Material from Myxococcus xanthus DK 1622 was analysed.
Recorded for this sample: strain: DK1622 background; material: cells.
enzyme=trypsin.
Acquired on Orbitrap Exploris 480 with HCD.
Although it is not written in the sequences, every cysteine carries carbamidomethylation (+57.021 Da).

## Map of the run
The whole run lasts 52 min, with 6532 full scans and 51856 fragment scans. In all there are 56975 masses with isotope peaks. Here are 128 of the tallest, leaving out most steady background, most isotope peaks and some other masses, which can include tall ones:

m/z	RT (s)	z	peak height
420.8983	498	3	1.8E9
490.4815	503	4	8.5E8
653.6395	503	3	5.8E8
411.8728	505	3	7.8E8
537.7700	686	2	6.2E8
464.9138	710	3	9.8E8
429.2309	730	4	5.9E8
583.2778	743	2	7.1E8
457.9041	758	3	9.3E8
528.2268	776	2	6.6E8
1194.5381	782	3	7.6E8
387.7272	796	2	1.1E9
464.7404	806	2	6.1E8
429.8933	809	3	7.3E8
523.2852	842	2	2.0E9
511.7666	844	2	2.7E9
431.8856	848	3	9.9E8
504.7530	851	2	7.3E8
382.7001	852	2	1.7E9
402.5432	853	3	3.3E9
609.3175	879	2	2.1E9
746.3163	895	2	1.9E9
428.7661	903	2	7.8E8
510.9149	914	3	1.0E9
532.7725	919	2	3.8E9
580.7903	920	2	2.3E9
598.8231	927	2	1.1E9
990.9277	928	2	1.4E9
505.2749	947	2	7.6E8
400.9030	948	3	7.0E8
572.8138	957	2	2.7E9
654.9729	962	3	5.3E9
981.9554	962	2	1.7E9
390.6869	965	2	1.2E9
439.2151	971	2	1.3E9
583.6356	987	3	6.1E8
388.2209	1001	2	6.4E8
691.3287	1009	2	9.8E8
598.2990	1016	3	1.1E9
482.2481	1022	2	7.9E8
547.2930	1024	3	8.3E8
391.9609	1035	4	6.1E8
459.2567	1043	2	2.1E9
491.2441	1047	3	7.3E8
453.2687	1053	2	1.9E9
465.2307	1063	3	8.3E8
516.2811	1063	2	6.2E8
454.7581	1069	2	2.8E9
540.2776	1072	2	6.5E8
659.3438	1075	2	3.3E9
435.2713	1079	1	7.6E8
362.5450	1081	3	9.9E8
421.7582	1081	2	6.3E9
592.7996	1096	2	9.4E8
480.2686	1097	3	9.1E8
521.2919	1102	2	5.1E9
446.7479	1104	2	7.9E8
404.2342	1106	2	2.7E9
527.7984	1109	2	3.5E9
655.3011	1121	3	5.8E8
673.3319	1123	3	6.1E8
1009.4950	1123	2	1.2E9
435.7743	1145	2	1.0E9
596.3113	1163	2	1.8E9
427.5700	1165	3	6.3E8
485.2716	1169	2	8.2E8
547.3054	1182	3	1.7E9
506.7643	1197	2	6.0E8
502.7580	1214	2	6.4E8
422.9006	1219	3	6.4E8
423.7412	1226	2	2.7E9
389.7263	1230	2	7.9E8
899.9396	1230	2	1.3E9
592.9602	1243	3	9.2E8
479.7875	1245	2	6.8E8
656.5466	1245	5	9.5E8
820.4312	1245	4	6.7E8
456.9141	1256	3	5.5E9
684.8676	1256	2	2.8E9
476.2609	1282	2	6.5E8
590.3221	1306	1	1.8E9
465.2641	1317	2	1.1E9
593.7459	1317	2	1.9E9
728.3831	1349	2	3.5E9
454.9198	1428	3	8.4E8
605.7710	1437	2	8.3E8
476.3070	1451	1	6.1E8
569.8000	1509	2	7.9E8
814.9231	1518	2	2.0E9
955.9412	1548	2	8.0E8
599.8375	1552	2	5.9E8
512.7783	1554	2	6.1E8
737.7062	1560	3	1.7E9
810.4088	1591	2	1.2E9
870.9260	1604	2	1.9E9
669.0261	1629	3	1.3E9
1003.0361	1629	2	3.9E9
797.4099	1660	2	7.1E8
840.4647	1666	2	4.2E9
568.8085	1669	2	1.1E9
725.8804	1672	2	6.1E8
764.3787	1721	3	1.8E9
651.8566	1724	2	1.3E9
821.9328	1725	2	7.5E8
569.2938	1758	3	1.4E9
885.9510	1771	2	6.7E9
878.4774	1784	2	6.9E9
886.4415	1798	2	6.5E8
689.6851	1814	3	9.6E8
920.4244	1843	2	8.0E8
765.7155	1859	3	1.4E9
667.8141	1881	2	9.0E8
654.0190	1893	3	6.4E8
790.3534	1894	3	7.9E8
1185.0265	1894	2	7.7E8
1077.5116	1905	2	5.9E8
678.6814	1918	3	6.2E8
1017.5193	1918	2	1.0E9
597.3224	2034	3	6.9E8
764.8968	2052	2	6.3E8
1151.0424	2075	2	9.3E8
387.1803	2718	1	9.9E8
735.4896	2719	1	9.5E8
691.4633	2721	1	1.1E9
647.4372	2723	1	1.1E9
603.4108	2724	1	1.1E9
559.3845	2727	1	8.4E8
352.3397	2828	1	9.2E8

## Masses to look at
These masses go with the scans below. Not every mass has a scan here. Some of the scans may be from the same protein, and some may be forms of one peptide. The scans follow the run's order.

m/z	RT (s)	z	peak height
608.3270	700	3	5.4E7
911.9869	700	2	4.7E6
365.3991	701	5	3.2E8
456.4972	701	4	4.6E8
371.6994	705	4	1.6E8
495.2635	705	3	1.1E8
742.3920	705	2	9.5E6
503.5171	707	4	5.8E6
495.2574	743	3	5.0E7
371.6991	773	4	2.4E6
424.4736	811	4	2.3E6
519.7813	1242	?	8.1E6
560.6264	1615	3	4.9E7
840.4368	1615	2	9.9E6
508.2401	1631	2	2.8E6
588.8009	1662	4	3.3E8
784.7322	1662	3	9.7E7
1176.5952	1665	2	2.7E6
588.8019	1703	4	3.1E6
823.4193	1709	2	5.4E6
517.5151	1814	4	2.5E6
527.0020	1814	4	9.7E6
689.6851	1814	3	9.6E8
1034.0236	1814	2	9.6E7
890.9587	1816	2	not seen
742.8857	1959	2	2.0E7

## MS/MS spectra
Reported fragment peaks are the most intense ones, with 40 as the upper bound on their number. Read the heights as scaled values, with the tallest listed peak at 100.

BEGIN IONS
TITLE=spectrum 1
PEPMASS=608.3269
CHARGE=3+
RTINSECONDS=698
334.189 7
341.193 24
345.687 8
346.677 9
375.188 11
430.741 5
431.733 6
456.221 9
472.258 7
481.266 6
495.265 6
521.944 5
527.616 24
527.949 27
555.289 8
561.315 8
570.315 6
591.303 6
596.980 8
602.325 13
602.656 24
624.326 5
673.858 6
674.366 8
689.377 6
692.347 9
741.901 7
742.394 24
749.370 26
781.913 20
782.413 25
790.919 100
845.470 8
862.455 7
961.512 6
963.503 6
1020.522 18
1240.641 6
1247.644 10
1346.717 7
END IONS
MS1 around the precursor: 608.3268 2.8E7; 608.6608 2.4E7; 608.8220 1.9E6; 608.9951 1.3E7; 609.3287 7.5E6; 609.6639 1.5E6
Fragment ions:
341.193 → y3 +HGK
456.221 → y4 +D
555.289 → y5 +V
692.347 → y6 +H
346.677 → y6++
749.370 → y7 +G
375.188 → y7++
862.455 → y8 +I
431.733 → y8++
963.503 → y9 +T
1020.522 → y10 +G
1247.644 → y12 +NI
624.326 → y12++
1346.717 → y13 +V
673.858 → y13++
742.394 → y14++ +H
495.265 → y14+++
790.919 → y15++ +P
527.616 → y15+++
570.315 → y16+++ +K
345.687 → b6++
430.741 → b8++ +IG
961.512 → b9 +T
481.266 → b9++
741.901 → b14++
781.913 → y15-H2O++
782.413 → y15-NH3++
472.258 → b9-H2O++
602.325 → precursor-H2O+++
602.656 → precursor-NH3+++
334.189 → int. PHV
561.315 → int. PHVNI
527.949 → y15+++ isotope
674.366 → y13++ isotope
What it could be:
#1 NKPHVNIGTIGHVDHGK (99%)

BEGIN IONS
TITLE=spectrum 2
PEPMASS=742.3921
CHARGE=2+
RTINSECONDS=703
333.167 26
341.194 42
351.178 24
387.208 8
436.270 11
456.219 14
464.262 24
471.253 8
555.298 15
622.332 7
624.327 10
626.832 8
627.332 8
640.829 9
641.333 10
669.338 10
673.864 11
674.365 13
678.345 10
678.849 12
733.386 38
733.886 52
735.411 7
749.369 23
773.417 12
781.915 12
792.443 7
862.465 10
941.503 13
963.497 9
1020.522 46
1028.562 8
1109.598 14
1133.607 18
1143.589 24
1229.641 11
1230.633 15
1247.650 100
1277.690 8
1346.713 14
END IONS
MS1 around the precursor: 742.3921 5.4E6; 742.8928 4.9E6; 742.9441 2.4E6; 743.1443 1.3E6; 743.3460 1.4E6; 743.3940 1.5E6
Relative to scan 1, this peptide measures about 339.19 Da lighter. Shared peaks include scan 1's y4, y7, y9, y10, y12, y12++, y13 and y13++. Shifted by that mass: that scan's b9 to 622.332 (b6 here).
Fragment ions:
341.194 → y3 +HGK
456.219 → y4 +D
749.369 → y7 +GHV
963.497 → y9 +TI
1020.522 → y10 +G
1133.607 → y11 +I
1247.650 → y12 +N
624.327 → y12++
1346.713 → y13 +V
673.864 → y13++
351.178 → b3 +HVN
464.262 → b4 +I
622.332 → b6 +GT
735.411 → b7 +I
792.443 → b8 +G
1028.562 → b10 +HV
1143.589 → b11 +D
640.829 → b12++ +H
669.338 → b13++ +G
1229.641 → y12-H2O
1230.633 → y12-NH3
333.167 → b3-H2O
436.270 → a4
733.386 → precursor-H2O++
733.886 → precursor-NH3++
641.333 → b12++ isotope
674.365 → y13++ isotope
What it could be:
#1 HVNIGTIGHVDHGK (99%)

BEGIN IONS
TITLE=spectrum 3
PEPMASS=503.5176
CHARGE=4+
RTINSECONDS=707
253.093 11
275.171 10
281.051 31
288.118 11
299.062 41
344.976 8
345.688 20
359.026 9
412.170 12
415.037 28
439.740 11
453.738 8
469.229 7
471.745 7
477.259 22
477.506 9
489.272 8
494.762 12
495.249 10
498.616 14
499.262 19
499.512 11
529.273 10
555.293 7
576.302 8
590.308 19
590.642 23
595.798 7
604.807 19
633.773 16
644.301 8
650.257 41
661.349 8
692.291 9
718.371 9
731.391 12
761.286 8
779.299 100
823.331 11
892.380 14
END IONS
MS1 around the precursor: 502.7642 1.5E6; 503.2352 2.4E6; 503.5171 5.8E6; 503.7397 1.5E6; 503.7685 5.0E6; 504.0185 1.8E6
Compared with scan 1, the neutral mass is about 188.08 Da heavier. The peaks in common include scan 1's b6++. Moved by the same mass, divided by the ion's charge: that scan's y3 to 529.273 (y5 here), y4 to 644.301 (y6 here), y7++ to 469.229 (y9++ here), y12++ to 718.371 (y14++ here), y15+++ to 590.308 (y17+++ here).
Fragment ions:
529.273 → y5
644.301 → y6 +D
469.229 → y9++ +GHV
576.302 → y11++ +TI
604.807 → y12++ +G
661.349 → y13++ +I
718.371 → y14++ +N
590.308 → y17+++ +PHV
477.259 → b4
345.688 → b6++ +VN
595.798 → y12-H2O++
499.262 → precursor-NH3++++
499.512 → precursor-NH3++++ isotope
590.642 → y17+++ isotope
What it could be:
#1 NKPHVNIGTIGHVDHGKTS (99%)

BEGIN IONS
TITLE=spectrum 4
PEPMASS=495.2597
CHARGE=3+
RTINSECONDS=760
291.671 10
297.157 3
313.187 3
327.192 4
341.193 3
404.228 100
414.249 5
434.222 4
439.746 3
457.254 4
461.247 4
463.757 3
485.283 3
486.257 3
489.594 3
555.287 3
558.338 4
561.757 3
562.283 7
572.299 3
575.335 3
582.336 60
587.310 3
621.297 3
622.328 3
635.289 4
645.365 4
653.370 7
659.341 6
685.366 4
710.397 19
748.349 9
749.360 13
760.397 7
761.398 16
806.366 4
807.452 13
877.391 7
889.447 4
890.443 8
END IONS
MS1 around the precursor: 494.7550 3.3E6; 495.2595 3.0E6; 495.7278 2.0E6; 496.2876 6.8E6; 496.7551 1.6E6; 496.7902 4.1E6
Fragment ions:
341.193 → y3 +HGK
555.287 → y5 +VD
749.360 → y7 +GH
622.328 → b6
572.299 → b11++
489.594 → precursor-NH3+++
What it could be:
#1 HVNIGTIGHVDHGK (30%)

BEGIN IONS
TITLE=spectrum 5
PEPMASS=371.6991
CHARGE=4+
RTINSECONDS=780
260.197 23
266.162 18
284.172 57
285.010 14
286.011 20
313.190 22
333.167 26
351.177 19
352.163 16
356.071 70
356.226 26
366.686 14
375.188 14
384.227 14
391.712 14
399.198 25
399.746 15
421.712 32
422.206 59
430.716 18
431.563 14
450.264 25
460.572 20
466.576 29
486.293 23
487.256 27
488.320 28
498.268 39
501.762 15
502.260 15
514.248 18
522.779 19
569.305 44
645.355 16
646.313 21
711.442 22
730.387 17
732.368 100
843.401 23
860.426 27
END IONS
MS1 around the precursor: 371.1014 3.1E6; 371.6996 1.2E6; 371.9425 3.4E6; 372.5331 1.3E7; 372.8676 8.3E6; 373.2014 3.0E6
Fragment ions: no assignments
What it could be: unidentified

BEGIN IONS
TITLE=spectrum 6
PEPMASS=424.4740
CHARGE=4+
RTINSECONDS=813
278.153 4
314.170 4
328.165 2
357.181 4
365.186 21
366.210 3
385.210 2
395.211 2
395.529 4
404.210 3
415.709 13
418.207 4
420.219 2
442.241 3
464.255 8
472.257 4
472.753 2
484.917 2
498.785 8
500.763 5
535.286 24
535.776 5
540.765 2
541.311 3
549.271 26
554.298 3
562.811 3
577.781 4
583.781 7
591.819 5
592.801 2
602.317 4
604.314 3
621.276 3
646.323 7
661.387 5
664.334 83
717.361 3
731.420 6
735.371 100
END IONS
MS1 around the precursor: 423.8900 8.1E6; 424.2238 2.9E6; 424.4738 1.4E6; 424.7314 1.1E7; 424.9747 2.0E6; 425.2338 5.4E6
Fragment ions:
621.276 → y6
418.207 → y8++ +TI
484.917 → y14+++
472.257 → b9-H2O++
472.753 → b9-NH3++
420.219 → precursor-NH3++++
What it could be:
#1 NKPHVNIGTIGHVDHG (35%)

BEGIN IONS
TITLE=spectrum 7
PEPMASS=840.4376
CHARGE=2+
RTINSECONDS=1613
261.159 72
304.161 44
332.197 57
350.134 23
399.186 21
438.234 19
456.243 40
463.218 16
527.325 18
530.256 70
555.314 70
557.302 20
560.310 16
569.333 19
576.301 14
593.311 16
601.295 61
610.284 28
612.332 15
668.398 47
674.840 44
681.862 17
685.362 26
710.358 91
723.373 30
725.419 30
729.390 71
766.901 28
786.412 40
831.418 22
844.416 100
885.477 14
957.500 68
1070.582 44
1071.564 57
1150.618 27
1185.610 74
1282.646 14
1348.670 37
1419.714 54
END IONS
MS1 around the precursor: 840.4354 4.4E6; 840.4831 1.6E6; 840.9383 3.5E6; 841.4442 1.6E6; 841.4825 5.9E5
Fragment ions:
304.161 → y2 +ER
530.256 → y4 +PE
601.295 → y5 +A
729.390 → y6 +K
844.416 → y7 +D
957.500 → y8 +I
1070.582 → y9 +L
1185.610 → y10 +D
593.311 → y10++
1348.670 → y11 +Y
674.840 → y11++
1419.714 → y12 +A
710.358 → y12++
766.901 → y13++ +L
261.159 → b2 +FL
332.197 → b3 +A
610.284 → b5 +YD
723.373 → b6 +L
1150.618 → b10
350.134 → int. AYD
463.218 → int. LAYD
What it could be:
#1 FLAYDLIDKAPEER (99%)

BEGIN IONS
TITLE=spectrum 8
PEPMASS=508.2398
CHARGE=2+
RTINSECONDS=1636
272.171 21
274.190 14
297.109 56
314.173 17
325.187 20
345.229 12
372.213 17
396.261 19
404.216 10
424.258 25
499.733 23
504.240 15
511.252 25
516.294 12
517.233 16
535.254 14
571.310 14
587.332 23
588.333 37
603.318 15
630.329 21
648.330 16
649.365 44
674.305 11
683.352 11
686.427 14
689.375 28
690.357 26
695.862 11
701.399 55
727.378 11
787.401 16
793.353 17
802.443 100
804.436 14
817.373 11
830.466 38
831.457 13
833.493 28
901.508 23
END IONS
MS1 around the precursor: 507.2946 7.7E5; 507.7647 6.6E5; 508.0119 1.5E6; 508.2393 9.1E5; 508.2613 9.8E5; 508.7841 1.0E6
Fragment ions:
297.109 → y2 +YD
535.254 → b6
648.330 → b7 +L
517.233 → b6-H2O
630.329 → b7-H2O
499.733 → precursor-NH3++
What it could be:
#1 TGGATFLAYD (75%)

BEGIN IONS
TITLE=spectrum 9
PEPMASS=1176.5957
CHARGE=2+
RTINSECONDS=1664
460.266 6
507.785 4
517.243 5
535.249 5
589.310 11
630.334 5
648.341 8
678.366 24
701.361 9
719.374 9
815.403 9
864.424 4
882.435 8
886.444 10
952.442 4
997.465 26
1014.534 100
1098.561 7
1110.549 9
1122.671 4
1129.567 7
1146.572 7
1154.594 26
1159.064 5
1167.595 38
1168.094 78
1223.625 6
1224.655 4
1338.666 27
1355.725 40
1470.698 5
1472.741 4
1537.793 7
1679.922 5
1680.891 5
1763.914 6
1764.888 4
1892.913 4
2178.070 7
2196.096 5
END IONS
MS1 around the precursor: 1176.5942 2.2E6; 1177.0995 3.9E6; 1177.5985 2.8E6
Fragment ions:
460.266 → y3 +RER
589.310 → y4 +E
815.403 → y6 +PE
886.444 → y7 +A
1014.534 → y8 +K
1129.567 → y9 +D
1355.725 → y11 +LI
678.366 → y11++
535.249 → b6
648.341 → b7 +L
719.374 → b8 +A
882.435 → b9 +Y
997.465 → b10 +D
1110.549 → b11 +L
1223.625 → b12 +I
1338.666 → b13 +D
1537.793 → b15 +KA
1763.914 → b17 +PE
1892.913 → b18 +E
2178.070 → b20 +RE
1224.655 → y10-H2O
517.243 → b6-H2O
630.334 → b7-H2O
701.361 → b8-H2O
864.424 → b9-H2O
1167.595 → precursor-H2O++
1168.094 → precursor-NH3++
What it could be:
#1 TGGATFLAYDLIDKAPEERER (99%)

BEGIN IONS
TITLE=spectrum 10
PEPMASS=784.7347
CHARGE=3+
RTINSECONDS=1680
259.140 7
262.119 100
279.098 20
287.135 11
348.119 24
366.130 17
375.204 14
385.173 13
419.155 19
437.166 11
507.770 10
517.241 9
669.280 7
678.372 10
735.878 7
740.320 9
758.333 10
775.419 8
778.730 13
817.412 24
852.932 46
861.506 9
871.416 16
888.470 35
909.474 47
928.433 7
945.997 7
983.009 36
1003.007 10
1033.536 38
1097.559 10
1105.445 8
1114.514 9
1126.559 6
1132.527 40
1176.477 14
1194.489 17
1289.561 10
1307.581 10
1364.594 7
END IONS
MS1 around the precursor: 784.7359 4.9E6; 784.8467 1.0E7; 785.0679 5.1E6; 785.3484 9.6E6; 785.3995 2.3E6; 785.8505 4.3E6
Fragment ions:
507.770 → y8++
678.372 → y11++ +LID
735.878 → y12++ +D
817.412 → y13++ +Y
852.932 → y14++ +A
909.474 → y15++ +L
983.009 → y16++ +F
1033.536 → y17++ +T
1097.559 → y19++ +GA
287.135 → b4
517.241 → b6-H2O
259.140 → a4
778.730 → precursor-H2O+++
What it could be:
#1 TGGATFLAYDLIDKAPEERER (90%)

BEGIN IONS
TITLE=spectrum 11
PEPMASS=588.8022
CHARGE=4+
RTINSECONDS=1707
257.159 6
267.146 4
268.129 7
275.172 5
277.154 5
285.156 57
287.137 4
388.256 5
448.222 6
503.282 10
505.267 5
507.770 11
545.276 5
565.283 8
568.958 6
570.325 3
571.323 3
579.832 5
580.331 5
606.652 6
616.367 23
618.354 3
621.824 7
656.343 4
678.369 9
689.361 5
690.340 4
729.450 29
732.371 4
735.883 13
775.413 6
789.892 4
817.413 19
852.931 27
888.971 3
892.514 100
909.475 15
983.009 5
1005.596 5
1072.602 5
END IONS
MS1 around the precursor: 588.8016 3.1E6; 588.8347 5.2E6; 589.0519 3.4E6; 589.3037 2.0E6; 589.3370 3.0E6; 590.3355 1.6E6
The same neutral mass as scan 10, at another charge and at about the same time. Recurring here: scan 10's b4, y8++, y11++, y12++, y13++, y14++, y15++ and y16++.
Fragment ions:
507.770 → y8++
565.283 → y9++ +D
621.824 → y10++ +I
678.369 → y11++ +L
735.883 → y12++ +D
817.413 → y13++ +Y
545.276 → y13+++
852.931 → y14++ +A
568.958 → y14+++
909.475 → y15++ +L
606.652 → y15+++
983.009 → y16++ +F
689.361 → y17+++ +T
287.137 → b4
505.267 → int. YDLI
What it could be:
#1 TGGATFLAYDLIDKAPEERER (99%)
Looks chimeric with: NGIYIIDLQK [z=2] - y2 275.172, b3 285.156, y3 388.256, b4 448.222, y4 503.282, y5 616.367, y6 729.450, y7 892.514, y8 1005.596

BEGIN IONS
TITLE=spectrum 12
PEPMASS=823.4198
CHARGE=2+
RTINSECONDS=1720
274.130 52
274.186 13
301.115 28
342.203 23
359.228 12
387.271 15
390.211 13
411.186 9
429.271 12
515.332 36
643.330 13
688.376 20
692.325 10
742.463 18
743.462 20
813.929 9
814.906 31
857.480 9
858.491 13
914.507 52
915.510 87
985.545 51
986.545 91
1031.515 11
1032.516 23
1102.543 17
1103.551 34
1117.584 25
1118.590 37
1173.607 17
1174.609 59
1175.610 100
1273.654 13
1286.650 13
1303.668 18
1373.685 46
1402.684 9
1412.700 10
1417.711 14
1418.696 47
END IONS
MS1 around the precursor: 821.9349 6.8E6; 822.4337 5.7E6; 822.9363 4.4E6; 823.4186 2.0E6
Fragment ions:
274.186 → y2 +VR
387.271 → y3 +L
515.332 → y5 +GA
742.463 → y7 +NI
857.480 → y8 +D
914.507 → y9 +G
985.545 → y10 +A
1173.607 → y12 +GM
342.203 → b3 +LLD
1286.650 → y13-H2O
814.906 → precursor-NH3++
What it could be:
#1 LLDMGMAGDNIGALVR (99%)

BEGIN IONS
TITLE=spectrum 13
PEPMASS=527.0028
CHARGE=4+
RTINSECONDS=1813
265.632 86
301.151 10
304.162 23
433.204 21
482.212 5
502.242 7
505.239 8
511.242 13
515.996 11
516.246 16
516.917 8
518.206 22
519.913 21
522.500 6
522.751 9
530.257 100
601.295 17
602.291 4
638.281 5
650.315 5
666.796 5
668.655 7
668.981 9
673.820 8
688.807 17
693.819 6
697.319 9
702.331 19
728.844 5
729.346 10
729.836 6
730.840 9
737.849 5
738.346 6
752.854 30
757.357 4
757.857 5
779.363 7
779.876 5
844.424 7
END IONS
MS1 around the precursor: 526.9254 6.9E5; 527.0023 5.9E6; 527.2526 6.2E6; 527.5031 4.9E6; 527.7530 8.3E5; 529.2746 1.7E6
Fragment ions:
304.162 → y2 +ER
433.204 → y3 +E
530.257 → y4 +P
265.632 → y4++
601.295 → y5 +A
301.151 → y5++
844.424 → y7 +DK
693.819 → y11++
668.655 → y18+++
752.854 → b14++
779.363 → b15-H2O++
522.500 → precursor-H2O++++
522.751 → precursor-NH3++++
702.331 → precursor+++
What it could be:
#1 TGGATFLAYDLIDKAPEER, carrying a calcium ion in place of two protons (+37.947 Da) at an undetermined site (40%)

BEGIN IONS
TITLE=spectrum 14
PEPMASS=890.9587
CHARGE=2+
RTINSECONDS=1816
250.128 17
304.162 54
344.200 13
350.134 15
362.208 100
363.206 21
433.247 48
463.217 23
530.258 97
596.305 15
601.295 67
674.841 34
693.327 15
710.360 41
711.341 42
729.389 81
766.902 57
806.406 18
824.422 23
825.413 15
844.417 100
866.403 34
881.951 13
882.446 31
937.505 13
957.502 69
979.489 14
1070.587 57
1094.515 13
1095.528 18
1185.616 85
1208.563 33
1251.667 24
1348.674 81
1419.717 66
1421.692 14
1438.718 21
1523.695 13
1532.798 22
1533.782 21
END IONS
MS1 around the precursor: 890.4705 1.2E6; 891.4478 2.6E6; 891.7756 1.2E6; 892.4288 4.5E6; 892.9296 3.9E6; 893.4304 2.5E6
Compared with scan 7, the neutral mass is about 101.04 Da heavier. The peaks in common include scan 7's y8, y9, y10, y11, y11++, y12, y12++ and y13++. Shifted by that mass: scan 7's b2 to 362.208 (b3 here), b3 to 433.247 (b4 here), b5 to 711.341 (b6 here), b6 to 824.422 (b7 here), b10 to 1251.667 (b11 here).
Fragment ions:
304.162 → y2 +ER
530.258 → y4 +PE
601.295 → y5 +A
729.389 → y6 +K
844.417 → y7 +D
957.502 → y8 +I
1070.587 → y9 +L
1185.616 → y10 +D
1348.674 → y11 +Y
674.841 → y11++
1419.717 → y12 +A
710.360 → y12++
1532.798 → y13 +L
766.902 → y13++
362.208 → b3 +TFL
433.247 → b4 +A
596.305 → b5 +Y
711.341 → b6 +D
824.422 → b7 +L
937.505 → b8 +I
1251.667 → b11 +DKA
344.200 → b3-H2O
693.327 → b6-H2O
806.406 → b7-H2O
881.951 → precursor-H2O++
882.446 → precursor-NH3++
350.134 → int. AYD
463.217 → int. LAYD
What it could be:
#1 TFLAYDLIDKAPEER (99%)

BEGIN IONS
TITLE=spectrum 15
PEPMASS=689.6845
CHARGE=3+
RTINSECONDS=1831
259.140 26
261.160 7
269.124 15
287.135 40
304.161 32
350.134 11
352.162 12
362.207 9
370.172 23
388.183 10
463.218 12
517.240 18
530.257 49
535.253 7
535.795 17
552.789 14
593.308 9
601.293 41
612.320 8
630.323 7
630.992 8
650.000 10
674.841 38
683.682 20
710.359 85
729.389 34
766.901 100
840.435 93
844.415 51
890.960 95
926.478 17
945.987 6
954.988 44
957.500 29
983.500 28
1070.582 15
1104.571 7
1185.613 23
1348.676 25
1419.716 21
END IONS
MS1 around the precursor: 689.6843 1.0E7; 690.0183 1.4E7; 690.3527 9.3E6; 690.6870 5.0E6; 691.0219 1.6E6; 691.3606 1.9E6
Compared with scan 9, the neutral mass is about 285.15 Da lighter. Recurring here: that scan's b6. Moved by the same mass: that scan's y4 to 304.161 (y2 here), y6 to 530.257 (y4 here), y7 to 601.293 (y5 here), y8 to 729.389 (y6 here), y9 to 844.415 (y7 here).
Fragment ions:
304.161 → y2 +ER
530.257 → y4 +PE
601.293 → y5 +A
729.389 → y6 +K
844.415 → y7 +D
957.500 → y8 +I
1070.582 → y9 +L
535.795 → y9++
1185.613 → y10 +D
593.308 → y10++
1348.676 → y11 +Y
674.841 → y11++
1419.716 → y12 +A
710.359 → y12++
766.901 → y13++ +L
840.435 → y14++ +F
890.960 → y15++ +T
926.478 → y16++ +A
954.988 → y17++ +G
983.500 → y18++ +G
287.135 → b4
388.183 → b5 +T
535.253 → b6 +F
945.987 → y17-H2O++
269.124 → b4-H2O
370.172 → b5-H2O
517.240 → b6-H2O
630.323 → b7-H2O
259.140 → a4
683.682 → precursor-H2O+++
261.160 → int. FL
350.134 → int. AYD
362.207 → int. TFL
463.218 → int. LAYD
What it could be:
#1 TGGATFLAYDLIDKAPEER (99%)

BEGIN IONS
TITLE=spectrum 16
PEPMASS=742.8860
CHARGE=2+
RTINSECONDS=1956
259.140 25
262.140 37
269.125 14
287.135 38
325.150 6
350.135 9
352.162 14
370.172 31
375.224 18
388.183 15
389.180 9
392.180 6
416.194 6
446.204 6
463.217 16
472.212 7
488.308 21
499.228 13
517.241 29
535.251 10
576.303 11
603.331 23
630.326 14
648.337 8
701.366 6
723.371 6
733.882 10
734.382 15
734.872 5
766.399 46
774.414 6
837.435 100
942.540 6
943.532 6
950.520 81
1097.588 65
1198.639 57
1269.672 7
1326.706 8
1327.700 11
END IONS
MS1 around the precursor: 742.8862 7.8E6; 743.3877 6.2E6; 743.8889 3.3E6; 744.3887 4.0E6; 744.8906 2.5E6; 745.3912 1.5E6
Compared with scan 15, the neutral mass is about 582.27 Da lighter. The peaks in common include scan 15's b4, b5 and b6. Shifted by that mass: that scan's y7 to 262.140 (y2 here), y8 to 375.224 (y3 here), y9 to 488.308 (y4 here), y10 to 603.331 (y5 here), y11 to 766.399 (y6 here).
Fragment ions:
262.140 → y2 +DK
375.224 → y3 +I
488.308 → y4 +L
603.331 → y5 +D
766.399 → y6 +Y
837.435 → y7 +A
950.520 → y8 +L
1097.588 → y9 +F
1198.639 → y10 +T
1269.672 → y11 +A
1326.706 → y12 +G
287.135 → b4
388.183 → b5 +T
535.251 → b6 +F
648.337 → b7 +L
269.125 → b4-H2O
370.172 → b5-H2O
517.241 → b6-H2O
630.326 → b7-H2O
701.366 → b8-H2O
259.140 → a4
733.882 → precursor-H2O++
350.135 → int. AYD
392.180 → int. YDL
463.217 → int. LAYD
734.382 → precursor-H2O++ isotope
1327.700 → y12 isotope
What it could be:
#1 TGGATFLAYDLIDK (99%)

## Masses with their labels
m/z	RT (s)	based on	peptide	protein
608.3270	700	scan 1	NKPHVNIGTIGHVDHGK	tuf1 (or a close relative)
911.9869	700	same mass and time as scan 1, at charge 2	NKPHVNIGTIGHVDHGK	tuf1 (or a close relative)
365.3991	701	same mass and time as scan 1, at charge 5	NKPHVNIGTIGHVDHGK	tuf1 (or a close relative)
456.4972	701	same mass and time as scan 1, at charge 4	NKPHVNIGTIGHVDHGK	tuf1 (or a close relative)
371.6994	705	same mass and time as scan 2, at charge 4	HVNIGTIGHVDHGK	tuf1 (or a close relative)
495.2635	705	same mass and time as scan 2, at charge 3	HVNIGTIGHVDHGK	tuf1 (or a close relative)
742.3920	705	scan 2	HVNIGTIGHVDHGK	tuf1 (or a close relative)
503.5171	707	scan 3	NKPHVNIGTIGHVDHGKTS	tuf1 (or a close relative)
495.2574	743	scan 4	HVNIGTIGHVDHGK (only a guess)	tuf1 (or a close relative), if the peptide is right
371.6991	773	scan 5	no label	-
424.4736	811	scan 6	NKPHVNIGTIGHVDHG (only a guess)	tuf1 (or a close relative), if the peptide is right
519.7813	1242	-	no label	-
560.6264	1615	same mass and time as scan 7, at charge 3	FLAYDLIDKAPEER	tuf1 (or a close relative)
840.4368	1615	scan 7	FLAYDLIDKAPEER	tuf1 (or a close relative)
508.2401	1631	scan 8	TGGATFLAYD (uncertain)	tuf1 (or a close relative), if the peptide is right
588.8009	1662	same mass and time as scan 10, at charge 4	TGGATFLAYDLIDKAPEERER	tuf1 (or a close relative)
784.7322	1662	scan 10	TGGATFLAYDLIDKAPEERER	tuf1 (or a close relative)
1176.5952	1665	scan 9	TGGATFLAYDLIDKAPEERER	tuf1 (or a close relative)
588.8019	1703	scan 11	TGGATFLAYDLIDKAPEERER	tuf1 (or a close relative)
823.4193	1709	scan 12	LLDMGMAGDNIGALVR	a variant or close relative of tuf1
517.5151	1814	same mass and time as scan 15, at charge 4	TGGATFLAYDLIDKAPEER	tuf1 (or a close relative)
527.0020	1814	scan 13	TGGATFLAYDLIDKAPEER plus a calcium ion in place of two protons (+37.947 Da), site not determined (only a guess)	tuf1 (or a close relative), if the peptide is right
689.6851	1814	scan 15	TGGATFLAYDLIDKAPEER	tuf1 (or a close relative)
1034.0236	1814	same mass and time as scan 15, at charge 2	TGGATFLAYDLIDKAPEER	tuf1 (or a close relative)
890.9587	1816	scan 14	TFLAYDLIDKAPEER	tuf1 (or a close relative)
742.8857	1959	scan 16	TGGATFLAYDLIDK	tuf1 (or a close relative)

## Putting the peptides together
- Scans 1, 2, 3, 7, 9, 10, 11, 12, 14, 15 and 16: 9 peptides of Elongation factor Tu 1 (tuf1, Q1D7V1) or of its close relatives. Scans 4, 6, 8 and 13 may belong here too.